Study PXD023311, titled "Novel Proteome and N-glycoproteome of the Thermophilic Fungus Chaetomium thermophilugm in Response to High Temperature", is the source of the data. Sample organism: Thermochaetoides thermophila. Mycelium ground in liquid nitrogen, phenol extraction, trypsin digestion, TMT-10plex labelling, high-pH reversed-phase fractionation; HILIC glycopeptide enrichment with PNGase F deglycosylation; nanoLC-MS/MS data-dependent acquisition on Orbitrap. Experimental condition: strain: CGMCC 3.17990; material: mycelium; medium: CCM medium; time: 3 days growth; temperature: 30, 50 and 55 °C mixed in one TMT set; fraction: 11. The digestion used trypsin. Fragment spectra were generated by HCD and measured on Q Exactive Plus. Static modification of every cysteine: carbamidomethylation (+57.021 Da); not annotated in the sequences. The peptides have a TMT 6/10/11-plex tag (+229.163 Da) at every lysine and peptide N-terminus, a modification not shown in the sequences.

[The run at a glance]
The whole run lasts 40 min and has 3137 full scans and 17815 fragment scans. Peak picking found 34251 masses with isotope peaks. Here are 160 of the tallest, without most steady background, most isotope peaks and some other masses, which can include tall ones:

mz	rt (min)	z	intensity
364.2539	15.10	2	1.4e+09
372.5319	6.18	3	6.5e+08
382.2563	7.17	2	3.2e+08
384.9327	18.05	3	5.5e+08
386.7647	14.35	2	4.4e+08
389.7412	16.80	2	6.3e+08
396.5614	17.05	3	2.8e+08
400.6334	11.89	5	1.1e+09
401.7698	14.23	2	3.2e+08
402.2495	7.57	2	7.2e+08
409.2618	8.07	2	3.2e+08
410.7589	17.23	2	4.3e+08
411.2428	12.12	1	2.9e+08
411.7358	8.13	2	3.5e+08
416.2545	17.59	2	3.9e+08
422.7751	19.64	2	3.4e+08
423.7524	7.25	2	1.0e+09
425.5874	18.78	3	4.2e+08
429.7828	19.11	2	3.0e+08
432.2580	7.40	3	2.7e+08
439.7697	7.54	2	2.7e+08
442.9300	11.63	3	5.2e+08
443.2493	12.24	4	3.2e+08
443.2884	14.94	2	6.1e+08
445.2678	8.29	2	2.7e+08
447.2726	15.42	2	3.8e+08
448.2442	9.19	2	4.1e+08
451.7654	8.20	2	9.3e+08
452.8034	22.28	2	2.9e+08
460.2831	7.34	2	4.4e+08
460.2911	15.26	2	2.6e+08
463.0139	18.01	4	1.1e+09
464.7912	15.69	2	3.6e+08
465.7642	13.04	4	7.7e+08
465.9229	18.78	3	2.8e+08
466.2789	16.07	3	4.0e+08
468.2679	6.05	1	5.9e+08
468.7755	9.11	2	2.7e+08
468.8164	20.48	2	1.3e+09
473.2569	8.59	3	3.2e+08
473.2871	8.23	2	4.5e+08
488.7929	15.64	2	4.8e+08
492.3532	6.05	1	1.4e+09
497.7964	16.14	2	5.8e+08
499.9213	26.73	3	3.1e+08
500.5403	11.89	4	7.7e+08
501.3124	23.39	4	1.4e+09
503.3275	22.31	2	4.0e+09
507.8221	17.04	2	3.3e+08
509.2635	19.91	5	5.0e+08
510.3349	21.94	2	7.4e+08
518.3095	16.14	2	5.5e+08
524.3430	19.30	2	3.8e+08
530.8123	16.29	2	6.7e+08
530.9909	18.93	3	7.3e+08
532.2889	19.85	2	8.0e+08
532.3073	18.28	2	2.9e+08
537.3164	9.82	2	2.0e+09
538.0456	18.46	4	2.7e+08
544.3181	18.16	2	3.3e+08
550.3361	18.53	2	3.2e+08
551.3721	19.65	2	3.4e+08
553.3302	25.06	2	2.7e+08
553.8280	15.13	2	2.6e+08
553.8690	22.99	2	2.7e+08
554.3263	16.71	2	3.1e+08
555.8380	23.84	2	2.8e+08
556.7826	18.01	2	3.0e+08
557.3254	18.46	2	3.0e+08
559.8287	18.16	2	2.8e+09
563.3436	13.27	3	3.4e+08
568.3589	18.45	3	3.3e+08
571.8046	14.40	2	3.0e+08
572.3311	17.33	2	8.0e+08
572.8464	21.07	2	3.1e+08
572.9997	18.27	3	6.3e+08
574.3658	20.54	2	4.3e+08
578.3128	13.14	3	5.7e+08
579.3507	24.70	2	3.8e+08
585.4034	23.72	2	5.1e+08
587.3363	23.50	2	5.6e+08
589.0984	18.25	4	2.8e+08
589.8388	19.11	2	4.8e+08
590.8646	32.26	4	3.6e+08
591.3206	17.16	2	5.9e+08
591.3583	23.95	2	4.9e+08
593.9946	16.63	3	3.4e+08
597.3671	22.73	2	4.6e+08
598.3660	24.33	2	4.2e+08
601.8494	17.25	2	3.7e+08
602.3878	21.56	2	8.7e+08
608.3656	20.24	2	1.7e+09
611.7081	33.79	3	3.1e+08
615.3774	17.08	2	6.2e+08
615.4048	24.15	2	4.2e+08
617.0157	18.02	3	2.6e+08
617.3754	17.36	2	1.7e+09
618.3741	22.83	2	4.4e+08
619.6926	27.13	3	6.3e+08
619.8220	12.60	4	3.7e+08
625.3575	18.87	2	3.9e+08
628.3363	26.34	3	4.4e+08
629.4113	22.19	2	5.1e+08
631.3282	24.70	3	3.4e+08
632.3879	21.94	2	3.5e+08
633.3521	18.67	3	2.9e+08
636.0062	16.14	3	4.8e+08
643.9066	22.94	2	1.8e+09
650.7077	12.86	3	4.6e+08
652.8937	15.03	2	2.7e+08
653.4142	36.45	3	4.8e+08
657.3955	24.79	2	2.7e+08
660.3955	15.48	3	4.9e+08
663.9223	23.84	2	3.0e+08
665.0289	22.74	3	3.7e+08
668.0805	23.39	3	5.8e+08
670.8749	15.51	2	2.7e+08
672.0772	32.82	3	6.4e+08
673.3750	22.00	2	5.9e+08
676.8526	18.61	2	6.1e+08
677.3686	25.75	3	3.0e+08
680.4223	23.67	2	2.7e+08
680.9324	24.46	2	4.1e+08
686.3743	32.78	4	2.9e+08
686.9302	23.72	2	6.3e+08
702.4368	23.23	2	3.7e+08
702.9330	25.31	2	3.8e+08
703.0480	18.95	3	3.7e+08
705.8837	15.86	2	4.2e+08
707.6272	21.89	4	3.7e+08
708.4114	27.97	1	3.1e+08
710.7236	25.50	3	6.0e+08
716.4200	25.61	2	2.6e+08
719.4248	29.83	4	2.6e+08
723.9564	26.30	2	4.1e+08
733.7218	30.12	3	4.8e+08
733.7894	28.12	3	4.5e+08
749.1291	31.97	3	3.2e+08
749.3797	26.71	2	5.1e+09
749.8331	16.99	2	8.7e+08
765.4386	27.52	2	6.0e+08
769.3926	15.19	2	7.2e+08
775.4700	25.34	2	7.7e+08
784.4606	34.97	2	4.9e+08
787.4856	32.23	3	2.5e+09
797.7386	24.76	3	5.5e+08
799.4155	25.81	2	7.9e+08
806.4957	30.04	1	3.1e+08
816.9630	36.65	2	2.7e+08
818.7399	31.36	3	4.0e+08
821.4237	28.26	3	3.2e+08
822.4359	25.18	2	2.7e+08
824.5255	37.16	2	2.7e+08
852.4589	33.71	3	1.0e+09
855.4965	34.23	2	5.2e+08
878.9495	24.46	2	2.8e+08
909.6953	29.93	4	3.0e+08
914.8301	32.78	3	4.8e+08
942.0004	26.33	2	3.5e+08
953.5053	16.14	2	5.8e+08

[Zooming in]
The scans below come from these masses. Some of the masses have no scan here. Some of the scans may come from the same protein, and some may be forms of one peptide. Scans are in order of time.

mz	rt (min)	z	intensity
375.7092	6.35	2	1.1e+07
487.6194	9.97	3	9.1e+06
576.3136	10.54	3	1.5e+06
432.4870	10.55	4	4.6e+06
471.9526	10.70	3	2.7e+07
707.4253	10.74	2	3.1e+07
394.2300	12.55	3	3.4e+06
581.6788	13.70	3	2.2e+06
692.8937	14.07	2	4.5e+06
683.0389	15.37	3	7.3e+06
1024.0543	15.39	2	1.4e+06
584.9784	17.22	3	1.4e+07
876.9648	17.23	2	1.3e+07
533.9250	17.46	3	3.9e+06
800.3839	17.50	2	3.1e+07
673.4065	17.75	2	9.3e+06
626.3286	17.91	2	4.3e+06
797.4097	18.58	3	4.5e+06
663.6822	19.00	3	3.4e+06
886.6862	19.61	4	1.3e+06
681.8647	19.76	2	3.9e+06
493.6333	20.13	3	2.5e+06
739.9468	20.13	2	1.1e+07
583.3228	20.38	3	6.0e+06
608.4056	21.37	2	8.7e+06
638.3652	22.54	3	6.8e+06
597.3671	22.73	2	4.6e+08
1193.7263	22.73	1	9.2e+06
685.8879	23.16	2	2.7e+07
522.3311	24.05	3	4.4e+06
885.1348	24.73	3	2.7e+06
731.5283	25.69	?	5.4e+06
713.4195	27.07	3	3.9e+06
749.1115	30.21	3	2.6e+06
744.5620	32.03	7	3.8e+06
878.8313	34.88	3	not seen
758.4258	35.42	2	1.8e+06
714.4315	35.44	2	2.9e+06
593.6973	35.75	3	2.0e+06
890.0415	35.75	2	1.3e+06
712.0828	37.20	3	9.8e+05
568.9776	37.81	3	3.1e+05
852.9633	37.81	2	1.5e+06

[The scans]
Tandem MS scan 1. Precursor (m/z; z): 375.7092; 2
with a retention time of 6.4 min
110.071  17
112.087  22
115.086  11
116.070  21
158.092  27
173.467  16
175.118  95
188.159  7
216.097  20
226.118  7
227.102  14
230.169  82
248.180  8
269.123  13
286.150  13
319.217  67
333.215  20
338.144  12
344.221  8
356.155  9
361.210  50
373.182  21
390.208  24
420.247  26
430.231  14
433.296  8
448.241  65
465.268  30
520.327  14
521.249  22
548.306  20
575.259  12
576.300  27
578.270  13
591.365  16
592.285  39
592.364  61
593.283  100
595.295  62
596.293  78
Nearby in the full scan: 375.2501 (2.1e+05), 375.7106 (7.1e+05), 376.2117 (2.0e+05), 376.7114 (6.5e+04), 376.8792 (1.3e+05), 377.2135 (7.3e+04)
Peak identities: no ion series assigned
Suggested sequence: no confident match

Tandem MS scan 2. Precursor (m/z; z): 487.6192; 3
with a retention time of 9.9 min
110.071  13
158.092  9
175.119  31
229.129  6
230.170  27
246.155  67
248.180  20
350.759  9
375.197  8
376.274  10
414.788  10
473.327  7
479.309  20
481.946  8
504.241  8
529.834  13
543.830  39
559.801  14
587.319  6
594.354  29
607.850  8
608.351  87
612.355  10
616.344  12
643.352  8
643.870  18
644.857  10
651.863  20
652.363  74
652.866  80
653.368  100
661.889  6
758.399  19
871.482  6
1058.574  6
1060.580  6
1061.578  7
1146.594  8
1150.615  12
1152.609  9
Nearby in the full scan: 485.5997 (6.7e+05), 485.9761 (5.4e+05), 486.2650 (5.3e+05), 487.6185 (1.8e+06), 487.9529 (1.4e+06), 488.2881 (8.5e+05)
Peak identities: 175.12: y1 +R, 246.16: y2 +A, 375.20: y3 +E, 504.24: y4 +E, 559.80: y7^2 +KQE, 350.76: b2^2 +LK, 414.79: b3^2 +Q, 479.31: b4^2 +E, 543.83: b5^2 +E, 608.35: b6^2 +E, 643.87: b7^2 +A, 158.09: y1-17, 229.13: y2-17, 481.95: precursor-17^3, 230.17: whole tag
Suggested sequence: LKQEEEAR (confident)

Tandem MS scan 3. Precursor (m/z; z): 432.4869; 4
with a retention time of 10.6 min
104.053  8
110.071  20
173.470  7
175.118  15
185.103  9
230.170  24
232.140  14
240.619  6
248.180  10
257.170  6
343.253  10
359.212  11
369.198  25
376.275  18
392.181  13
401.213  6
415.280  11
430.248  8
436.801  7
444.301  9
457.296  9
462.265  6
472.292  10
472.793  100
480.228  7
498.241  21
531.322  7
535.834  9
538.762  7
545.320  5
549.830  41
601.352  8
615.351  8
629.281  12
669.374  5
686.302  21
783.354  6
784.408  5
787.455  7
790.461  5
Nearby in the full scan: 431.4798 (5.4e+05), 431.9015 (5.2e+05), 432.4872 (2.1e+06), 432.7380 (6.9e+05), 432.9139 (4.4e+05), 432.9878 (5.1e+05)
Peak identities: 175.12: y1 +R, 232.14: y2 +G, 369.20: y3 +H, 185.10: y3^2, 498.24: y4 +E, 629.28: y5 +M, 686.30: y6 +G, 783.35: y7 +P, 392.18: y7^2, 359.21: b1 +E, 472.29: b2 +L, 415.28: b3^2 +K, 472.79: b4^2 +D, 549.83: b6^2 +PG, 615.35: b7^2 +M, 480.23: y4-18, 240.62: y4-18^2, 444.30: a2, 104.05: immonium M, 110.07: immonium H, 230.17: whole tag
Suggested sequence: ELKDPGMEHGR (confident)

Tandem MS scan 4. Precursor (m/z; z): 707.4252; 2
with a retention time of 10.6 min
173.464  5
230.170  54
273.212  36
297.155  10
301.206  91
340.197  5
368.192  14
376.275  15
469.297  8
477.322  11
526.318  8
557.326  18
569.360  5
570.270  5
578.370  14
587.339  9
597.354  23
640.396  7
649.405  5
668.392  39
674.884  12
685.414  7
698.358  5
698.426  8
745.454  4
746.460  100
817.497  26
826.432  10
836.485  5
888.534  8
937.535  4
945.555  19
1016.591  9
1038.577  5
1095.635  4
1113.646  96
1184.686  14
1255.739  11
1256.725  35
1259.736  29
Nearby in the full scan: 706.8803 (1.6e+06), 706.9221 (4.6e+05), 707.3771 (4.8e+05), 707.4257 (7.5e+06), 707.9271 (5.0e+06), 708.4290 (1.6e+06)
Peak identities: 376.28: y1 +K, 477.32: y2 +T, 578.37: y3 +T, 649.41: y4 +A, 746.46: y5 +P, 817.50: y6 +A, 888.53: y7 +A, 945.56: y8 +G, 1016.59: y9 +A, 1113.65: y10 +P, 557.33: y10^2, 301.21: b1 +A, 469.30: b3 +PA, 526.32: b4 +G, 597.35: b5 +A, 668.39: b6 +A, 836.49: b8 +PA, 937.54: b9 +T, 1038.58: b10 +T, 1095.64: y10-18, 273.21: a1, 569.36: a5, 640.40: a6, 698.43: precursor-18^2, 297.16: internal-PAGA, 368.19: internal-PAGAA, 230.17: whole tag
Suggested sequence: APAGAAPATTK (confident)

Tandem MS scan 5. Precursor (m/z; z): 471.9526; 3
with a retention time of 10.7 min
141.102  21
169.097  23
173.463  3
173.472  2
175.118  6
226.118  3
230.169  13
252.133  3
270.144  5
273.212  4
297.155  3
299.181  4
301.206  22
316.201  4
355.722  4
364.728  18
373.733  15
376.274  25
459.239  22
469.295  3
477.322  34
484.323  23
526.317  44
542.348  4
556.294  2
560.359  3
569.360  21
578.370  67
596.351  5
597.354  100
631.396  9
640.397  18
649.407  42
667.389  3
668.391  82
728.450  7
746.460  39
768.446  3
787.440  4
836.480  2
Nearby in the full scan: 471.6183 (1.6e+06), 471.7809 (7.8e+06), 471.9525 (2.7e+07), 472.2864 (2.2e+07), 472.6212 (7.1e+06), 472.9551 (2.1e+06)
The same neutral mass as scan 4, in a different charge state and at about the same time. Shared peaks include that scan's b5, b6, b8, y1, y2, y3, y4 and y5.
Peak identities: 376.27: y1 +K, 477.32: y2 +T, 578.37: y3 +T, 649.41: y4 +A, 746.46: y5 +P, 373.73: y5^2, 301.21: b1 +A, 469.30: b3 +PA, 526.32: b4 +G, 597.35: b5 +A, 668.39: b6 +A, 836.48: b8 +PA, 560.36: y3-18, 631.40: y4-18, 316.20: y4-18^2, 728.45: y5-18, 364.73: y5-18^2, 273.21: a1, 569.36: a5, 640.40: a6, 141.10: internal-PA-28, 169.10: internal-PA, 226.12: internal-PAG, 252.13: internal-PAT-18, 270.14: internal-PAT, 297.16: internal-PAGA, 230.17: whole tag
Suggested sequence: APAGAAPATTK (confident)

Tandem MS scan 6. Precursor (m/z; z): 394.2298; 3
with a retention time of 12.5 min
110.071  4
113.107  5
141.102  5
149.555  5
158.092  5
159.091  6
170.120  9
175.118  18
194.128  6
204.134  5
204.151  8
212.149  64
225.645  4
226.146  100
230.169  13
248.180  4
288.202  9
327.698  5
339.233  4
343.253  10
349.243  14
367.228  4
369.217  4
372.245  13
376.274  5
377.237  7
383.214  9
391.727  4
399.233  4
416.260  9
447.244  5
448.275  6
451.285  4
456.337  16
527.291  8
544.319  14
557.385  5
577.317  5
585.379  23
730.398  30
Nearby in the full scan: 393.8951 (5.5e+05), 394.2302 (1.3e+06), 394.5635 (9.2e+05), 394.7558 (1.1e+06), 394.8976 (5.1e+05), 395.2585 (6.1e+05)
Peak identities: 175.12: y1 +R, 416.26: y3 +LQ, 544.32: y4 +Q, 367.23: b1 +H, 383.21: b5^2, 158.09: y1-17, 399.23: y3-17, 527.29: y4-17, 339.23: a1, 110.07: immonium H, 230.17: whole tag
Suggested sequence: HAQAQLQR (possible)

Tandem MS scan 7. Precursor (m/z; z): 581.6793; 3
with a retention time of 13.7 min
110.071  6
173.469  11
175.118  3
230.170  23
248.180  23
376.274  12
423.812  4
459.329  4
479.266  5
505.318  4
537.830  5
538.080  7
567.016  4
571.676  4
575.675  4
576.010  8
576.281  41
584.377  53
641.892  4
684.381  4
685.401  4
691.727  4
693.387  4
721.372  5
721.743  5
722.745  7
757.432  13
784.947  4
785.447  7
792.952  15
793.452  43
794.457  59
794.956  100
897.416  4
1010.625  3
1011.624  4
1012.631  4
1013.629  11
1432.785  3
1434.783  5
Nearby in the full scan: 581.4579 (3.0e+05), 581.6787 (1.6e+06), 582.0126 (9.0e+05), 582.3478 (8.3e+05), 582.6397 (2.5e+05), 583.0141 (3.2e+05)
Peak identities: 376.27: y1 +K, 423.81: y3^2 +IK, 459.33: y4^2 +A, 584.38: y6^2 +SY, 641.89: y7^2 +N[Deamidated], 685.40: y8^2 +S, 576.28: b4, 897.42: b7 +SYA, 684.38: b9^2 +IK, 575.68: precursor-18^3, 230.17: whole tag
Suggested sequence: GSSN[Deamidated]SYAIKK (confident)

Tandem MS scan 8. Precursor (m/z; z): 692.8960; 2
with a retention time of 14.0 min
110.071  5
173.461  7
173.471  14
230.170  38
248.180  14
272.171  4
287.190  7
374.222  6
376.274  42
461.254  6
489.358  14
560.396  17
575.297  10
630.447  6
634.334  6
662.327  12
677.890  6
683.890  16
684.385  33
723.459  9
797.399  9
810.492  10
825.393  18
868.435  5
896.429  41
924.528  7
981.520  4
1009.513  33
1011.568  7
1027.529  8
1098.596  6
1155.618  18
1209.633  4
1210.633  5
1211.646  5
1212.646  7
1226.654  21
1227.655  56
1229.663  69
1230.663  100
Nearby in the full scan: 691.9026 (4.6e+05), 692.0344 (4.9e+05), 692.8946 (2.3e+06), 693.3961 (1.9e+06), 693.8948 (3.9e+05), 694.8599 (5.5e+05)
Peak identities: 376.27: y1 +K, 489.36: y2 +I, 560.40: y3 +A, 723.46: y4 +Y, 810.49: y5 +S, 924.53: y6 +N, 1011.57: y7 +S, 1098.60: y8 +S, 287.19: b1 +G, 374.22: b2 +S, 461.25: b3 +S, 575.30: b4 +N, 662.33: b5 +S, 825.39: b6 +Y, 896.43: b7 +A, 1009.51: b8 +I, 634.33: a5, 797.40: a6, 868.44: a7, 981.52: a8, 683.89: precursor-18^2, 684.39: precursor-17^2, 230.17: whole tag
Suggested sequence: GSSNSYAIK (confident)

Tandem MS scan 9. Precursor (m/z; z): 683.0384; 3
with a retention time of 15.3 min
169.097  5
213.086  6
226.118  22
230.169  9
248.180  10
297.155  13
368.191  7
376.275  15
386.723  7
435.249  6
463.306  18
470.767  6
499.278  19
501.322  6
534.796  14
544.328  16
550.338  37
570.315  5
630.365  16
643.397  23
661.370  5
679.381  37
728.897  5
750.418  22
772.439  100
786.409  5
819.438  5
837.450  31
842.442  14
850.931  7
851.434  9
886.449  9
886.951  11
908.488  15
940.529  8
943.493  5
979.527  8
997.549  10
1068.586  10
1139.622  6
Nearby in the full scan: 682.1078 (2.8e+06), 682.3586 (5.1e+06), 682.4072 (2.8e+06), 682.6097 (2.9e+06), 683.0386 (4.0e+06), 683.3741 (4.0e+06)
Peak identities: 376.28: y1 +K, 463.31: y2 +S, 550.34: y3 +S, 679.38: y4 +E, 750.42: y5 +A, 837.45: y6 +S, 908.49: y7 +A, 979.53: y8 +A, 544.33: b3 +SVQ, 643.40: b4 +V, 772.44: b5 +E, 940.53: b7 +PA, 997.55: b8 +G, 1068.59: b9 +A, 1139.62: b10 +A, 661.37: y4-18, 819.44: y6-18, 169.10: internal-PA, 226.12: internal-PAG, 297.16: internal-PAGA, 368.19: internal-PAGAA, 230.17: whole tag
Suggested sequence: SVQVEPAGAAASAESSK (confident)

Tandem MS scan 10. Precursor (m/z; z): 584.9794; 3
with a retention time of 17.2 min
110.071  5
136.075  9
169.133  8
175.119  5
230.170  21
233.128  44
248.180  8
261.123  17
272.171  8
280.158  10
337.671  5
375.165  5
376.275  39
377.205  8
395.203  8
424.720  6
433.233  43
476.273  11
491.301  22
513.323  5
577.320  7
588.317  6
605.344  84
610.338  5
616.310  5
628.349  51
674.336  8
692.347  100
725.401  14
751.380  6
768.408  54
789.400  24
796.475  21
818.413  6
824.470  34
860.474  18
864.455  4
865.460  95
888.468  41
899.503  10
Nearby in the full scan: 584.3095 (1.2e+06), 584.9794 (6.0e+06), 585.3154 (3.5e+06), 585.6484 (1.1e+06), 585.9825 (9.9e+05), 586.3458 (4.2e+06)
Peak identities: 376.28: y1 +K, 491.30: y2 +D, 605.34: y3 +N, 768.41: y4 +Y, 865.46: y5 +P, 433.23: y5^2, 377.21: b1 +M[Oxidation], 476.27: b2 +V, 577.32: b3 +T, 692.35: b4 +D, 789.40: b5 +P, 888.47: b6 +V, 588.32: y3-17, 751.38: y4-17, 424.72: y5-17^2, 513.32: b3-64, 628.35: b4-64, 674.34: b4-18, 725.40: b5-64, 824.47: b6-64, 860.47: a6, 233.13: internal-PY-28, 261.12: internal-PY, 375.17: internal-PYN, 136.08: immonium Y, 230.17: whole tag
Suggested sequence: M[Oxidation]VTDPVPYNDK (confident)

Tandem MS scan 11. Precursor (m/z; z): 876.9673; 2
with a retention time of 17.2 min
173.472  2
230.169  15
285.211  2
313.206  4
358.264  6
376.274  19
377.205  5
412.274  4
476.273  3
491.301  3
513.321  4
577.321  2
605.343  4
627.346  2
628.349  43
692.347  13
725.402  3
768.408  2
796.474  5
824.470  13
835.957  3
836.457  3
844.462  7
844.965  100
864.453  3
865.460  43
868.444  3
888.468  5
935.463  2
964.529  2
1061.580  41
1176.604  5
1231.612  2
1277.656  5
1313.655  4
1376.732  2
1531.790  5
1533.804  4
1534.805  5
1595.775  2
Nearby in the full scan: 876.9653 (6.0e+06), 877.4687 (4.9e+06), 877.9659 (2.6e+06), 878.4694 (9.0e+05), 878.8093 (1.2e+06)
The same neutral mass as scan 10, in a different charge state and at about the same time. Shared peaks include scan 10's b3, b4, b6, y1, y2, y3, y4 and y5.
Peak identities: 376.27: y1 +K, 491.30: y2 +D, 605.34: y3 +N, 768.41: y4 +Y, 865.46: y5 +P, 964.53: y6 +V, 1061.58: y7 +P, 1176.60: y8 +D, 1277.66: y9 +T, 1376.73: y10 +V, 377.21: b1 +M[Oxidation], 476.27: b2 +V, 577.32: b3 +T, 692.35: b4 +D, 888.47: b6 +PV, 358.26: y1-18, 412.27: b2-64, 513.32: b3-64, 628.35: b4-64, 725.40: b5-64, 824.47: b6-64, 1313.66: b10-64, 844.97: precursor-64^2, 868.44: precursor-17^2, 230.17: whole tag
Suggested sequence: M[Oxidation]VTDPVPYNDK (confident)

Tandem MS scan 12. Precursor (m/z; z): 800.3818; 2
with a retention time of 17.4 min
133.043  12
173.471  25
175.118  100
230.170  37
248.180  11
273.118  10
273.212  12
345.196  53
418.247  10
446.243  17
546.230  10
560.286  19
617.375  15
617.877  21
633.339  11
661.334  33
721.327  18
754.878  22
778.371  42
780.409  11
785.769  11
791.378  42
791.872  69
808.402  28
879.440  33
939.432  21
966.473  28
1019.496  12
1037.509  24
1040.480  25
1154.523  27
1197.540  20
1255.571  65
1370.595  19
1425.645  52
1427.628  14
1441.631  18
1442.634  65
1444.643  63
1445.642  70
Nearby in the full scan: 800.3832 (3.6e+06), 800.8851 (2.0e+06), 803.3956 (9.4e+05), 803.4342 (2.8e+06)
Peak identities: 175.12: y1 +R, 721.33: y6, 939.43: y8 +FA, 1040.48: y9 +T, 1154.52: y10 +N, 1255.57: y11 +T, 345.20: b1 +D, 446.24: b2 +T, 560.29: b3 +N, 661.33: b4 +T, 808.40: b5 +F, 879.44: b6 +A, 966.47: b7 +S, 1037.51: b8 +A, 1197.54: b9 +C, 1425.65: b11 +LD, 273.12: y2-17, 546.23: y4-17, 1019.50: b8-18, 418.25: a2, 633.34: a4, 780.41: a5, 791.38: precursor-18^2, 791.87: precursor-17^2, 133.04: immonium C(cam), 230.17: whole tag
Suggested sequence: DTNTFASACLDR (confident)

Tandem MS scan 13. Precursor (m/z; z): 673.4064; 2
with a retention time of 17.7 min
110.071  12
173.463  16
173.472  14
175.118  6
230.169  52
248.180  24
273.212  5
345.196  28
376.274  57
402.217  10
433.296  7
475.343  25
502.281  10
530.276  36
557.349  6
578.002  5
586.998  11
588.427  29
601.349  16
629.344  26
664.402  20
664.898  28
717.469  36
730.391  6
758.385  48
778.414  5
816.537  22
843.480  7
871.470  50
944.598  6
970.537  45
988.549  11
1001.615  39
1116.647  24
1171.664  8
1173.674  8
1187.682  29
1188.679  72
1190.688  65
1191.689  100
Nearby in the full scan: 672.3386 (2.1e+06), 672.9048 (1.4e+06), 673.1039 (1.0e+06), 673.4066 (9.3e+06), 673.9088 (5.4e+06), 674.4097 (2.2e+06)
Peak identities: 376.27: y1 +K, 475.34: y2 +V, 588.43: y3 +L, 717.47: y4 +E, 816.54: y5 +V, 944.60: y6 +Q, 1001.62: y7 +G, 345.20: b1 +D, 402.22: b2 +G, 530.28: b3 +Q, 629.34: b4 +V, 758.39: b5 +E, 871.47: b6 +L, 970.54: b7 +V, 502.28: a3, 601.35: a4, 730.39: a5, 843.48: a6, 664.40: precursor-18^2, 664.90: precursor-17^2, 230.17: whole tag
Suggested sequence: DGQVELVK (confident)

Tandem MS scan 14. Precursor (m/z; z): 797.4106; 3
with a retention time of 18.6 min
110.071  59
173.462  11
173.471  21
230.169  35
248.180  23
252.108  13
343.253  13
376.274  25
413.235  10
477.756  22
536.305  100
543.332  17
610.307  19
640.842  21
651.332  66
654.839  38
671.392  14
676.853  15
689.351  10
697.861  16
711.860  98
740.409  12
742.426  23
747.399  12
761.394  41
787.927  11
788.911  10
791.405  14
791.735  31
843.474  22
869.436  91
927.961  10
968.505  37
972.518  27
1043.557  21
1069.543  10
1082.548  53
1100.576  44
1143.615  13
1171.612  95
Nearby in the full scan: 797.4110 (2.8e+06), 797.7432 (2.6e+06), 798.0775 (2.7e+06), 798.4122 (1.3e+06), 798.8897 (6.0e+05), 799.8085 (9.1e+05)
Peak identities: 376.27: y1 +K, 536.31: y2 +C, 651.33: y3 +N[Deamidated], 869.44: y5 +AF, 968.51: y6 +V, 1082.55: y7 +N, 610.31: y8^2 +H, 343.25: b1 +L, 543.33: b3 +AE, 671.39: b4 +Q, 742.43: b5 +A, 843.47: b6 +T, 972.52: b7 +E, 1043.56: b8 +A, 1100.58: b9 +G, 1171.61: b10 +A, 654.84: b11^2 +H, 711.86: b12^2 +N, 761.39: b13^2 +V, 927.96: b16^2 +AFN[Deamidated], 1143.62: a10, 791.41: precursor-18^3, 791.74: precursor-17^3, 252.11: internal-HN, 110.07: immonium H, 230.17: whole tag
Suggested sequence: LAEQATEAGAHNVAFN[Deamidated]CK (confident)

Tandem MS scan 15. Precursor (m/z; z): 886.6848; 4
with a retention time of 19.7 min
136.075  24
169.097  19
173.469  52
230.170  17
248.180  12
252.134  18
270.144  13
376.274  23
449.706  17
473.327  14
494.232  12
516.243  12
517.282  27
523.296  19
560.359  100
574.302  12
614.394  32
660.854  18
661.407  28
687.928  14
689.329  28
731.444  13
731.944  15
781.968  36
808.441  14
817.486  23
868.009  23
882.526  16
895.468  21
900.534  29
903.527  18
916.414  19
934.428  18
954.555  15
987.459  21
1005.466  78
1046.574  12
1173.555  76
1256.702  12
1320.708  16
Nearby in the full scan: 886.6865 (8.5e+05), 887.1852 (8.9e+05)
Peak identities: 376.27: y1 +K, 560.36: y3 +PS, 661.41: y4 +T, 808.44: y5 +M[Oxidation], 895.47: y6 +S, 1320.71: y10, 660.85: y10^2, 517.28: b3 +TAN[Deamidated], 574.30: b4 +G, 1256.70: y10-64, 916.41: b8-17, 987.46: b9-17, 252.13: internal-PAT-18, 270.14: internal-PAT, 136.08: immonium Y, 230.17: whole tag
Suggested sequence: TAN[Deamidated]GNGTSAPAPATYTVDSNTPLNTSM[Oxidation]TPSK isolated at M+2 (probable)

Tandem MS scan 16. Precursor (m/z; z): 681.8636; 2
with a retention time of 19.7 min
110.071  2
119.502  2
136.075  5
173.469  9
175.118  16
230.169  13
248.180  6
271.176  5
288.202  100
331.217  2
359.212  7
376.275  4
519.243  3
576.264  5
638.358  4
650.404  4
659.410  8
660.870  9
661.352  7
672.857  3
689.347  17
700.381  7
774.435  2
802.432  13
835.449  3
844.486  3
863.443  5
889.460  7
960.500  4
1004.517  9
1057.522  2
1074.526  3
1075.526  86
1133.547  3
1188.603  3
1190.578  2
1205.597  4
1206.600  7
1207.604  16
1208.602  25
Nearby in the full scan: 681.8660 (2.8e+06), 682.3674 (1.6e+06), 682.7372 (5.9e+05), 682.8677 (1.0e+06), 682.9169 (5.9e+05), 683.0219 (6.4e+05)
Peak identities: 175.12: y1 +R, 288.20: y2 +I, 844.49: y8, 1004.52: y9 +C, 359.21: b1 +E, 519.24: b2 +C, 576.26: b3 +G, 689.35: b4 +L, 802.43: b5 +I, 889.46: b6 +S, 960.50: b7 +A, 1075.53: b8 +D, 1188.60: b9 +I, 271.18: y2-17, 1057.52: b8-18, 331.22: a1, 661.35: a4, 774.44: a5, 672.86: precursor-18^2, 230.17: whole tag
Suggested sequence: ECGLISADIR (confident)

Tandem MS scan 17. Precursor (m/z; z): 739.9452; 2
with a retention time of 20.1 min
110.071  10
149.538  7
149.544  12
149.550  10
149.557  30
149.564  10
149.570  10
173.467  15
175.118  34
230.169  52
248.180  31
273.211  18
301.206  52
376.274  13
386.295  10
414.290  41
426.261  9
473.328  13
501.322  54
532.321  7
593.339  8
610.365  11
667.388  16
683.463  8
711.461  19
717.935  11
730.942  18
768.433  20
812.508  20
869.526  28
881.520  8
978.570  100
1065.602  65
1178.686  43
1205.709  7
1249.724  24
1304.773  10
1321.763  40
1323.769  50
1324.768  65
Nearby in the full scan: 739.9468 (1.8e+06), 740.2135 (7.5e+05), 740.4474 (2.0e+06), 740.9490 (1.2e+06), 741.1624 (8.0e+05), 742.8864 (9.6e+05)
Peak identities: 175.12: y1 +R, 610.37: y6, 667.39: y7 +G, 768.43: y8 +T, 881.52: y9 +I, 978.57: y10 +P, 1065.60: y11 +S, 1178.69: y12 +L, 301.21: b1 +A, 414.29: b2 +L, 501.32: b3 +S, 711.46: b5 +PI, 812.51: b6 +T, 869.53: b7 +G, 1205.71: b11, 1304.77: b12 +V, 593.34: y6-17, 273.21: a1, 386.30: a2, 473.33: a3, 683.46: a5, 730.94: precursor-18^2, 230.17: whole tag
Suggested sequence: ALSPITGPPAAVR (confident)

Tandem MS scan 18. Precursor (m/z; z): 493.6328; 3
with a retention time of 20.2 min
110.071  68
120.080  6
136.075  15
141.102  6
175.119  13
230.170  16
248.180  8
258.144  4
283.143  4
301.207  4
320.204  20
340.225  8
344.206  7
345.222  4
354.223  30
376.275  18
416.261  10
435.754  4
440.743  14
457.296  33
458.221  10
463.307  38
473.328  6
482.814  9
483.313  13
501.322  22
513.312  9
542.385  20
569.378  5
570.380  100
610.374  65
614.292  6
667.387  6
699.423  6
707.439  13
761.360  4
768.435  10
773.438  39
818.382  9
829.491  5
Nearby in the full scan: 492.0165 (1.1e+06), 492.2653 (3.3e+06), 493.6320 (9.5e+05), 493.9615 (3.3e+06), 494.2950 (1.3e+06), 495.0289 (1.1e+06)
Same neutral mass as scan 17, at another charge and at about the same time. Recurring here: that scan's b1, b3, y1, y7 and y8.
Peak identities: 175.12: y1 +R, 345.22: y3 +AV, 416.26: y4 +A, 513.31: y5 +P, 667.39: y7 +GP, 768.44: y8 +T, 301.21: b1 +A, 501.32: b3 +LS, 483.31: b3-18, 473.33: a3, 230.17: whole tag
Suggested sequence: ALSPITGPPAAVR (confident)

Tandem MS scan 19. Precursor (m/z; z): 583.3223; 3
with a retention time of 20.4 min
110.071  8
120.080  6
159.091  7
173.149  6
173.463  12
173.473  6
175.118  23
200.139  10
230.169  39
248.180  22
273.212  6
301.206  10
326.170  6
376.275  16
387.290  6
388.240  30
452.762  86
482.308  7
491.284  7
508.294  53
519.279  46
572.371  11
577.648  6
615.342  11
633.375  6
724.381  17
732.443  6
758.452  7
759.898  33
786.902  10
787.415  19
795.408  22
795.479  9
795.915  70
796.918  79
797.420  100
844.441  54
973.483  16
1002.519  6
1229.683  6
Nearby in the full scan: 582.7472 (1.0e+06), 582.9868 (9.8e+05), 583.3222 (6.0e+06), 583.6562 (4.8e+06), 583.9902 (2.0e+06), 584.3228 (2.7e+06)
Peak identities: no ion series assigned
Suggested sequence: unassigned

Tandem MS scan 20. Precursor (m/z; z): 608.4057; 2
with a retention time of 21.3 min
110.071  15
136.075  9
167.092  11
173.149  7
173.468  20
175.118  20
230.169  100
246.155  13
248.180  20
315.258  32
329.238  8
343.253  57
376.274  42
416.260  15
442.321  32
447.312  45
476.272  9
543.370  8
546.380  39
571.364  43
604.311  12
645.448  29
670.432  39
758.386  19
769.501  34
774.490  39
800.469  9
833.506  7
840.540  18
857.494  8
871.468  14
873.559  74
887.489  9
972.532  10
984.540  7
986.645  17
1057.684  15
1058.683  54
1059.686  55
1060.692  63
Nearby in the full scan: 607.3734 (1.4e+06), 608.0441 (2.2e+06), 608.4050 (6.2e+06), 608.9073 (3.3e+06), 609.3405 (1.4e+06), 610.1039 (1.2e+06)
Peak identities: 376.27: y1 +K, 447.31: y2 +A, 546.38: y3 +V, 645.45: y4 +V, 774.49: y5 +E, 873.56: y6 +V, 343.25: b1 +I, 442.32: b2 +V, 571.36: b3 +E, 670.43: b4 +V, 769.50: b5 +V, 840.54: b6 +A, 315.26: a1, 543.37: a3, 230.17: whole tag
Suggested sequence: IVEVVAK (confident)

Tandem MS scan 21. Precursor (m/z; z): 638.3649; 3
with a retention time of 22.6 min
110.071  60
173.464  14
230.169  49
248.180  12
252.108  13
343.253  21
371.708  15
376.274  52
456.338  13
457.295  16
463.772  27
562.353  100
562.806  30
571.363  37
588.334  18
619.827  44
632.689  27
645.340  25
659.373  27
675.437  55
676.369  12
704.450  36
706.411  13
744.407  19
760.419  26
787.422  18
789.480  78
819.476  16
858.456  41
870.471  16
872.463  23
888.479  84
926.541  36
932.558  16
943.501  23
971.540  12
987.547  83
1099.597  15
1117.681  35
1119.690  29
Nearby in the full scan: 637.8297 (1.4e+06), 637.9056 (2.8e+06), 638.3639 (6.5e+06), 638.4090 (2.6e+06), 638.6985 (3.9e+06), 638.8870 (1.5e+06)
Peak identities: 376.27: y1 +K, 562.35: y2 +W, 675.44: y3 +I, 789.48: y4 +N, 926.54: y5 +H, 463.77: y5^2, 457.30: b2 +VQ, 588.33: b3 +M, 659.37: b4 +A, 760.42: b5 +T, 888.48: b6 +Q, 987.55: b7 +V, 562.81: b8^2 +H, 619.83: b9^2 +N, 676.37: b10^2 +I, 870.47: b6-18, 632.69: precursor-17^3, 252.11: internal-HN, 110.07: immonium H, 230.17: whole tag
Suggested sequence: VQMATQVHNIWK (confident)

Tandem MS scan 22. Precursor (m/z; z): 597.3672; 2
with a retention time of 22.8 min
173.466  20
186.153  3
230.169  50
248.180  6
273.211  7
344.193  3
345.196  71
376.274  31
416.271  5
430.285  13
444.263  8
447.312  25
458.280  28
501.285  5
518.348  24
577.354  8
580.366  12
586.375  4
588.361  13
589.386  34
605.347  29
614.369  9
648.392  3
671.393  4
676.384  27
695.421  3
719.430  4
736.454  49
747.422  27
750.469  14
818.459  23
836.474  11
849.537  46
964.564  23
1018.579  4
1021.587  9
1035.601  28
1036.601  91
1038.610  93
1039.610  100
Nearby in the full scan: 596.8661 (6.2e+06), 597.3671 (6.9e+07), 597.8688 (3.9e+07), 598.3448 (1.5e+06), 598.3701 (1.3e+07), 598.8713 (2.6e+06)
Peak identities: 376.27: y1 +K, 447.31: y2 +A, 518.35: y3 +A, 589.39: y4 +A, 736.45: y5 +F, 849.54: y6 +I, 345.20: b1 +D, 458.28: b2 +I, 605.35: b3 +F, 676.38: b4 +A, 747.42: b5 +A, 818.46: b6 +A, 719.43: y5-17, 430.29: a2, 577.35: a3, 648.39: a4, 588.36: precursor-18^2, 230.17: whole tag
Suggested sequence: DIFAAAK (confident)

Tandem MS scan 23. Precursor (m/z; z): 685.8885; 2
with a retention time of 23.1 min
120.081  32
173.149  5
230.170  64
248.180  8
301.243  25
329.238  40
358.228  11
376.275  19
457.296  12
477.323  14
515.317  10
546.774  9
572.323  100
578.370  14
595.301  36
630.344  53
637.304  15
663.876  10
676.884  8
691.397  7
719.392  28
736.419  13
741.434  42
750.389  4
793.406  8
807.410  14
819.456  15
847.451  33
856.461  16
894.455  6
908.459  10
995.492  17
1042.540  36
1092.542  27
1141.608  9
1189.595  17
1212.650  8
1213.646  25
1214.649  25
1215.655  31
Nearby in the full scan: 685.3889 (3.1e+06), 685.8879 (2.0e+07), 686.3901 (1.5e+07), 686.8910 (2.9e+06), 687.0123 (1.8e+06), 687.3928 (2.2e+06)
Peak identities: 376.28: y1 +K, 477.32: y2 +T, 578.37: y3 +T, 741.43: y4 +Y, 856.46: y5 +D, 1042.54: y6 +W, 329.24: b1 +V, 515.32: b2 +W, 630.34: b3 +D, 793.41: b4 +Y, 894.46: b5 +T, 301.24: a1, 676.88: precursor-18^2, 230.17: whole tag
Suggested sequence: VWDYTTK (confident)

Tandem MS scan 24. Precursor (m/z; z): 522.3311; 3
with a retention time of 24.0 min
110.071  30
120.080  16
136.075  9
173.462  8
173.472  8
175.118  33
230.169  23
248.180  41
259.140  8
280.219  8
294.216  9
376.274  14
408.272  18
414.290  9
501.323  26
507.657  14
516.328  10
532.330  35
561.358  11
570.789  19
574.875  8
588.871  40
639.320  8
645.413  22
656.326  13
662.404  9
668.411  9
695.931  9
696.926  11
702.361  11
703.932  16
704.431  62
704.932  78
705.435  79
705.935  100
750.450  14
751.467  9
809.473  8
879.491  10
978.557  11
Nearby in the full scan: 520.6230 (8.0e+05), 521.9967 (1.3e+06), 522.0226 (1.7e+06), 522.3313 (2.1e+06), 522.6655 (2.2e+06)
Peak identities: 175.12: y1 +R, 750.45: y6, 879.49: y7 +E, 978.56: y8 +V, 294.22: b1^2 +K, 408.27: b3^2 +VE, 532.33: b5^2 +FT, 588.87: b6^2 +L, 645.41: b7^2 +L, 695.93: b8^2 +T, 259.14: y2-17, 516.33: precursor-18^3, 120.08: immonium F, 230.17: whole tag
Suggested sequence: KVEFTLLTR (confident)

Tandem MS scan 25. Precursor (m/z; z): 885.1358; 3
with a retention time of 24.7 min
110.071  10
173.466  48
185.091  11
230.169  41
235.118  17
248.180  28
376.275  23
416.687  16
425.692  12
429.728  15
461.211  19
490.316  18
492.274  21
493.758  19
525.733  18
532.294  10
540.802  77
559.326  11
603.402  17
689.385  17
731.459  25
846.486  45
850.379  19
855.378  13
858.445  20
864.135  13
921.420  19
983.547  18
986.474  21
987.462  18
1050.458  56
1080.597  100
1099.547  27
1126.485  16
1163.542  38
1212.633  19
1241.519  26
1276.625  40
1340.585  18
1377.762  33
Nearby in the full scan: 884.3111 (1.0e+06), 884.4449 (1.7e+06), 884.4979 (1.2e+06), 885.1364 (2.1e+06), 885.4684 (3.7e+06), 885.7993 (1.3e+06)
Peak identities: 376.28: y1 +K, 490.32: y2 +N, 603.40: y3 +L, 731.46: y4 +Q, 846.49: y5 +D, 983.55: y6 +H, 492.27: y6^2, 1080.60: y7 +P, 540.80: y7^2, 1377.76: y10 +PSI, 689.39: y10^2, 850.38: b6, 921.42: b7 +A, 1050.46: b8 +E, 1163.54: b9 +L, 1276.63: b10 +L, 532.29: y7-17^2, 1099.55: b9-64, 1212.63: b10-64, 185.09: internal-PS, 235.12: internal-PH, 110.07: immonium H, 230.17: whole tag
Suggested sequence: GDM[Oxidation]ETAAELLPSIPHDQLNK (confident)

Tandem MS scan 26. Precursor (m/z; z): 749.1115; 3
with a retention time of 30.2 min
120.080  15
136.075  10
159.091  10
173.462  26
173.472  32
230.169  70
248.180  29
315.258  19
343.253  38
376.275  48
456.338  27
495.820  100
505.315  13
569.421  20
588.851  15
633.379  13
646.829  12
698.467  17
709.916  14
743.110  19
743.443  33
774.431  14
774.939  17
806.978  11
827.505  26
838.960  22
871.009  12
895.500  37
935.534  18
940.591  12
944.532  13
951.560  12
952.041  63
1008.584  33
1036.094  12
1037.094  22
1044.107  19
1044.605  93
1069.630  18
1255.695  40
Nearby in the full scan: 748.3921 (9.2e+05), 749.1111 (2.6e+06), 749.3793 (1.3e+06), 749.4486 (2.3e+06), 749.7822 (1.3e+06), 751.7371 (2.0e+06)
Peak identities: 376.28: y1 +K, 505.32: y2 +E, 633.38: y3 +Q, 495.82: y4^2 +K, 588.85: y6^2 +AD, 709.92: y8^2 +LE, 774.43: y9^2 +E, 838.96: y10^2 +E, 895.50: y11^2 +L, 952.04: y12^2 +L, 343.25: b1 +L, 456.34: b2 +L, 569.42: b3 +L, 698.47: b4 +E, 827.51: b5 +E, 940.59: b6 +L, 1069.63: b7 +E, 1255.70: b9 +AD, 806.98: b10^2 +K, 871.01: b11^2 +Q, 935.53: b12^2 +E, 315.26: a1, 743.11: precursor-18^3, 743.44: precursor-17^3, 230.17: whole tag, 774.94: y9^2+i
Suggested sequence: LLLEELEADKQEK (confident)

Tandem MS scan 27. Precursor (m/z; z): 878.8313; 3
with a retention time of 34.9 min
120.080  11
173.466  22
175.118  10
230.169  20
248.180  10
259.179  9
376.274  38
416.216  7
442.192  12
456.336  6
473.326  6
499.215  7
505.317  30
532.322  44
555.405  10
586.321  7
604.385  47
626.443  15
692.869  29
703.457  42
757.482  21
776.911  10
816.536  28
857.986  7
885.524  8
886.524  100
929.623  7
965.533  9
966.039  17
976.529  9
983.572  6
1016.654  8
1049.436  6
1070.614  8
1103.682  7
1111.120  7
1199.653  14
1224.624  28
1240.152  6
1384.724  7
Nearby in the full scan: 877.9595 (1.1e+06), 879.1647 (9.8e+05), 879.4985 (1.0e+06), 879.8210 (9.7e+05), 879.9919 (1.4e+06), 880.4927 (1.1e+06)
Peak identities: 376.27: y1 +K, 505.32: y2 +E, 604.39: y3 +V, 703.46: y4 +V, 816.54: y5 +L, 929.62: y6 +L, 1016.65: y7 +S, 1103.68: y8 +S, 456.34: b2 +LL, 555.41: b3 +V, 626.44: b4 +A, 757.48: b5 +M, 886.52: b6 +E, 983.57: b7 +P, 1070.61: b8 +S, 1199.65: b9 +E, 1384.72: b11 +QG, 442.19: internal-PSEQ, 499.22: internal-PSEQG, 120.08: immonium F, 230.17: whole tag
Suggested sequence: LLVAMEPSEQGFSSLLVVEK (confident)

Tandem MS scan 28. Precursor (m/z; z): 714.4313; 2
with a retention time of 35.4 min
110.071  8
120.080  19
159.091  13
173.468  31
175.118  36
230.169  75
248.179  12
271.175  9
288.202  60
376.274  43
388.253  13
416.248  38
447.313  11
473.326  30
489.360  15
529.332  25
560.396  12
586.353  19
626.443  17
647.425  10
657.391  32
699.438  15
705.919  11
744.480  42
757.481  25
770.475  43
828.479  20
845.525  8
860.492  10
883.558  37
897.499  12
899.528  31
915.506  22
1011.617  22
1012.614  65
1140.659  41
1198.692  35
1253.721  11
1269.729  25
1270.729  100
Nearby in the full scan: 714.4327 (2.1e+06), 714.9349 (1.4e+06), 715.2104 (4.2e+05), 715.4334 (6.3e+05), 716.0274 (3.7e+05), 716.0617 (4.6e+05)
Peak identities: 175.12: y1 +R, 288.20: y2 +I, 899.53: y7, 1012.61: y8 +L, 416.25: b1 +W, 529.33: b2 +L, 657.39: b3 +Q, 770.48: b4 +L, 883.56: b5 +L, 1011.62: b6 +Q, 1140.66: b7 +E, 271.18: y2-17, 388.25: a1, 705.92: precursor-17^2, 159.09: immonium W, 230.17: whole tag
Suggested sequence: WLQLLQEIR (confident)

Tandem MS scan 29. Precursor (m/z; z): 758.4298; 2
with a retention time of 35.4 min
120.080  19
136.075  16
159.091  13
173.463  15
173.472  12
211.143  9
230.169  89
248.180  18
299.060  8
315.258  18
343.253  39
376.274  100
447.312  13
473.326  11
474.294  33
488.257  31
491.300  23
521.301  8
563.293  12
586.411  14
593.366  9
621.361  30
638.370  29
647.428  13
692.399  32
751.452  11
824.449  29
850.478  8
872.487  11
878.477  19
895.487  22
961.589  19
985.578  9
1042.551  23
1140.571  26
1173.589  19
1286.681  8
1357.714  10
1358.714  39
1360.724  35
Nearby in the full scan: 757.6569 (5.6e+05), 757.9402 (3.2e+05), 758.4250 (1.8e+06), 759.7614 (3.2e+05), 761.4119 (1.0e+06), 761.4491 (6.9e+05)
Peak identities: 376.27: y1 +K, 491.30: y2 +D, 638.37: y3 +F, 824.45: y4 +W, 895.49: y5 +A, 1042.55: y6 +F, 1173.59: y7 +M, 343.25: b1 +L, 474.29: b2 +M, 621.36: b3 +F, 692.40: b4 +A, 878.48: b5 +W, 1140.57: b7 +FD, 315.26: a1, 593.37: a3, 850.48: a5, 120.08: immonium F, 159.09: immonium W, 230.17: whole tag
Suggested sequence: LMFAWFDK (probable)

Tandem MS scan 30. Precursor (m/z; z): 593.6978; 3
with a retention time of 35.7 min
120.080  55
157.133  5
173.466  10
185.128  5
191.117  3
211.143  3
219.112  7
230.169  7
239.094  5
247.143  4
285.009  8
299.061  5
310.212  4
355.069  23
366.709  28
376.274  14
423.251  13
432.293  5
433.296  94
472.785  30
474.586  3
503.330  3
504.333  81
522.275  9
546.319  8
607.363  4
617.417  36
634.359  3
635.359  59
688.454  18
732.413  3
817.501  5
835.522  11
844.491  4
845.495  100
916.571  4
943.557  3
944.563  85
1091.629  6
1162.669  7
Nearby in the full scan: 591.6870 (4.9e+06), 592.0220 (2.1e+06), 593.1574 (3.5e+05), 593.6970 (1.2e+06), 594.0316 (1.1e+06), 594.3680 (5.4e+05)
Peak identities: 376.27: y1 +K, 433.30: y2 +G, 504.33: y3 +A, 617.42: y4 +L, 688.45: y5 +A, 835.52: y6 +F, 522.28: b2 +EY, 635.36: b3 +I, 732.41: b4 +P, 845.50: b5 +L, 944.56: b6 +V, 1091.63: b7 +F, 1162.67: b8 +A, 607.36: a3, 817.50: a5, 916.57: a6, 157.13: internal-AL-28, 185.13: internal-AL, 191.12: internal-FA-28, 211.14: internal-IP, 219.11: internal-FA, 247.14: internal-VF, 310.21: internal-PLV, 120.08: immonium F, 230.17: whole tag
Suggested sequence: EYIPLVFALAGK (confident)

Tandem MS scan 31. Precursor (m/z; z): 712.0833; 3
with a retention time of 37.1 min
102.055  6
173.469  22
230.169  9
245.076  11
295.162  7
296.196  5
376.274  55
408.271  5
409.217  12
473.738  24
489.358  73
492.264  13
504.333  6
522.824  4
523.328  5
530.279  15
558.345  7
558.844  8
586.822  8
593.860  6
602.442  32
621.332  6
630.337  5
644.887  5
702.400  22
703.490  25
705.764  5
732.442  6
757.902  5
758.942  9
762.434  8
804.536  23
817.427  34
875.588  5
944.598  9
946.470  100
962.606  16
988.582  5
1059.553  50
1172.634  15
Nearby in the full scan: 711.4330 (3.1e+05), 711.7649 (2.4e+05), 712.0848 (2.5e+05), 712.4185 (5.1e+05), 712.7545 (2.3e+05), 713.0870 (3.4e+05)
Peak identities: 376.27: y1 +K, 489.36: y2 +I, 602.44: y3 +L, 703.49: y4 +T, 804.54: y5 +T, 962.61: y7 +SA, 492.26: b2 +DF, 702.40: b4 +PL, 817.43: b5 +D, 946.47: b6 +E, 1059.55: b7 +L, 1172.63: b8 +L, 944.60: y7-18, 245.08: internal-DE, 102.06: immonium E, 230.17: whole tag
Suggested sequence: DFPLDELLSATTLIK (confident)

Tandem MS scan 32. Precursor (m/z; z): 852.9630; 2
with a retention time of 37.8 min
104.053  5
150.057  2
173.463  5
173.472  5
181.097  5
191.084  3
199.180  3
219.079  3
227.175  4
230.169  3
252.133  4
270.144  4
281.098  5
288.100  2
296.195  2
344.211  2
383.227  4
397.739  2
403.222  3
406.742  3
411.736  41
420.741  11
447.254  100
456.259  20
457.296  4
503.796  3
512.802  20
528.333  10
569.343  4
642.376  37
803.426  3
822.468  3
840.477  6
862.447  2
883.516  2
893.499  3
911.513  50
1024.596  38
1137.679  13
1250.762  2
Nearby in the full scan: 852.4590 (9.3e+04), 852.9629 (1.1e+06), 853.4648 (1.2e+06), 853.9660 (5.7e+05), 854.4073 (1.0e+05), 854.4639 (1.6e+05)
Peak identities: 150.06: y1 +M, 281.10: y2 +M, 344.21: b1 +N, 457.30: b2 +L, 528.33: b3 +A, 642.38: b4 +N, 840.48: b6 +PT, 911.51: b7 +A, 1024.60: b8 +L, 1137.68: b9 +L, 1250.76: b10 +L, 822.47: b6-18, 893.50: b7-18, 883.52: a7, 191.08: internal-SM-28, 199.18: internal-LL-28, 219.08: internal-SM, 227.18: internal-LL, 252.13: internal-PTA-18, 270.14: internal-PTA, 383.23: internal-PTAL, 104.05: immonium M, 230.17: whole tag
Suggested sequence: NLANPTALLLSSMM (confident)

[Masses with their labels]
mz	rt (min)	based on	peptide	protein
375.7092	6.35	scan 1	unknown	-
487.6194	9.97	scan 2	LKQEEEAR	Uncharacterized protein (G0S135)
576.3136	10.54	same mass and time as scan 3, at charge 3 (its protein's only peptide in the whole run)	ELKDPGMEHGR	DUF3500 domain-containing protein (G0SEV6) (rests on one peptide)
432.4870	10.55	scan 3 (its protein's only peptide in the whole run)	ELKDPGMEHGR	DUF3500 domain-containing protein (G0SEV6) (rests on one peptide)
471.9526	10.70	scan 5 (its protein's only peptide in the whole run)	APAGAAPATTK	Arginase (G0SB67) (rests on one peptide)
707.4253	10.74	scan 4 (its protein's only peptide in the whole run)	APAGAAPATTK	Arginase (G0SB67) (rests on one peptide)
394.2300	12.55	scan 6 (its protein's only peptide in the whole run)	HAQAQLQR (uncertain)	Uncharacterized protein (G0RYI1), if the peptide is right (rests on one peptide)
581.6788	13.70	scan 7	GSSN[Deamidated]SYAIKK	40S ribosomal protein s5-like protein (G0S1Z0)
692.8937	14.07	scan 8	GSSNSYAIK	40S ribosomal protein s5-like protein (G0S1Z0)
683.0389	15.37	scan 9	SVQVEPAGAAASAESSK	Putative ras guanyl-nucleotide exchange factor (G0RZ91)
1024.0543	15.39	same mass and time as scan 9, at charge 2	SVQVEPAGAAASAESSK	Putative ras guanyl-nucleotide exchange factor (G0RZ91)
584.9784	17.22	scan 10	M[Oxidation]VTDPVPYNDK	Isocitrate dehydrogenase [NAD] subunit 2, mitochondrial (G0S5U4)
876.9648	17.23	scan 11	M[Oxidation]VTDPVPYNDK	Isocitrate dehydrogenase [NAD] subunit 2, mitochondrial (G0S5U4)
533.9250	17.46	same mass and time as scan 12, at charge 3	DTNTFASACLDR	Coatomer subunit beta' (G0S7Y9)
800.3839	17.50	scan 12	DTNTFASACLDR	Coatomer subunit beta' (G0S7Y9)
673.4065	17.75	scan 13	DGQVELVK	NmrA-like domain-containing protein (G0S363)
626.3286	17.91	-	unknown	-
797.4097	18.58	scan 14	LAEQATEAGAHNVAFN[Deamidated]CK	Coatomer subunit beta' (G0S7Y9)
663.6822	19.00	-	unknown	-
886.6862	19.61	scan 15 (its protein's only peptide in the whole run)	TAN[Deamidated]GNGTSAPAPATYTVDSNTPLNTSM[Oxidation]TPSK isolated at M+2	Arginase (G0SB67) (rests on one peptide)
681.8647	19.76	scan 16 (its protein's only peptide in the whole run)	ECGLISADIR	chitinase (G0S1A4) (rests on one peptide)
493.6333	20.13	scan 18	ALSPITGPPAAVR	Uncharacterized protein (G0S135)
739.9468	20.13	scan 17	ALSPITGPPAAVR	Uncharacterized protein (G0S135)
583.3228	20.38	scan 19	unknown	-
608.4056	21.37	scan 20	IVEVVAK	Putative ras guanyl-nucleotide exchange factor (G0RZ91)
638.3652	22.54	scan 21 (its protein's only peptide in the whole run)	VQMATQVHNIWK	Autophagy-related protein 6 (G0SBT1) (rests on one peptide)
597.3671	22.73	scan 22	DIFAAAK	Isocitrate dehydrogenase [NAD] subunit 2, mitochondrial (G0S5U4)
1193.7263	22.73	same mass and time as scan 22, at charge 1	DIFAAAK	Isocitrate dehydrogenase [NAD] subunit 2, mitochondrial (G0S5U4)
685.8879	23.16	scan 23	VWDYTTK	Coatomer subunit beta' (G0S7Y9)
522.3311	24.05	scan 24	KVEFTLLTR	Uncharacterized protein (G0S135)
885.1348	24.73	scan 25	GDM[Oxidation]ETAAELLPSIPHDQLNK	Coatomer subunit beta' (G0S7Y9)
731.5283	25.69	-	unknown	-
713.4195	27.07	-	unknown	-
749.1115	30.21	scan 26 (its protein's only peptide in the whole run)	LLLEELEADKQEK	Fibronectin type 3 domain-containing protein (G0SF42) (rests on one peptide)
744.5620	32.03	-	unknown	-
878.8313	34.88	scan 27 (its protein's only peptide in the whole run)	LLVAMEPSEQGFSSLLVVEK	tRNA methyltransferase-like protein (G0SGP2) (rests on one peptide)
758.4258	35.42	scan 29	LMFAWFDK	NmrA-like domain-containing protein (G0S363)
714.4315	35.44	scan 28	WLQLLQEIR	Dynein heavy chain, cytoplasmic (G0S3U5)
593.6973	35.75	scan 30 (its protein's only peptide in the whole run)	EYIPLVFALAGK	SSCRP protein (G0S4C1) (rests on one peptide)
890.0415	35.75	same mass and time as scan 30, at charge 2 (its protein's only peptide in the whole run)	EYIPLVFALAGK	SSCRP protein (G0S4C1) (rests on one peptide)
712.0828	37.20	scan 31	DFPLDELLSATTLIK	Dynein heavy chain, cytoplasmic (G0S3U5)
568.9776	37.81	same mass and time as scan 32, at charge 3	NLANPTALLLSSMM	Isocitrate dehydrogenase [NAD] subunit 2, mitochondrial (G0S5U4)
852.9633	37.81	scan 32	NLANPTALLLSSMM	Isocitrate dehydrogenase [NAD] subunit 2, mitochondrial (G0S5U4)

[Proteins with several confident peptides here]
- Scans 2, 17, 18 and 24: 3 peptides of Uncharacterized protein (CTHT_0012200, G0S135, Chaetomium thermophilum). These scans cover residues 364-372, 849-856 and 896-908 of its 933 residues.
- Scans 4, 5 and 15: 2 peptides of Arginase (CTHT_0049080, G0SB67, Chaetomium thermophilum). These scans cover residues 10-51 of its 609 residues.
- Scans 7 and 8: 2 peptides of 40S ribosomal protein s5-like protein (CTHT_0015350, G0S1Z0, Chaetomium thermophilum). These scans cover residues 191-200 of its 212 residues.
- Scans 9 and 20: 2 peptides of Putative ras guanyl-nucleotide exchange factor (CTHT_0002130, G0RZ91, Chaetomium thermophilum). These scans cover residues 646-652 and 1040-1056 of its 1064 residues.
- Scans 10, 11, 22 and 32: 3 peptides of Isocitrate dehydrogenase [NAD] subunit 2, mitochondrial (CTHT_0033640, G0S5U4, Chaetomium thermophilum). These scans cover residues 72-78, 258-268 and 320-333 of its 382 residues.
- Scans 12, 14, 23 and 25: 4 peptides of Coatomer subunit beta' (CTHT_0037490, G0S7Y9, Chaetomium thermophilum). These scans cover residues 152-163, 212-218, 600-619 and 714-731 of its 833 residues.
- Scans 13 and 29: 2 peptides of NmrA-like domain-containing protein (CTHT_0019810, G0S363, Chaetomium thermophilum). These scans cover residues 54-61 and 265-272 of its 307 residues.
- Scans 28 and 31: 2 peptides of Dynein heavy chain, cytoplasmic (CTHT_0038920, G0S3U5, Chaetomium thermophilum). These scans cover residues 373-387 and 1172-1180 of its 4413 residues.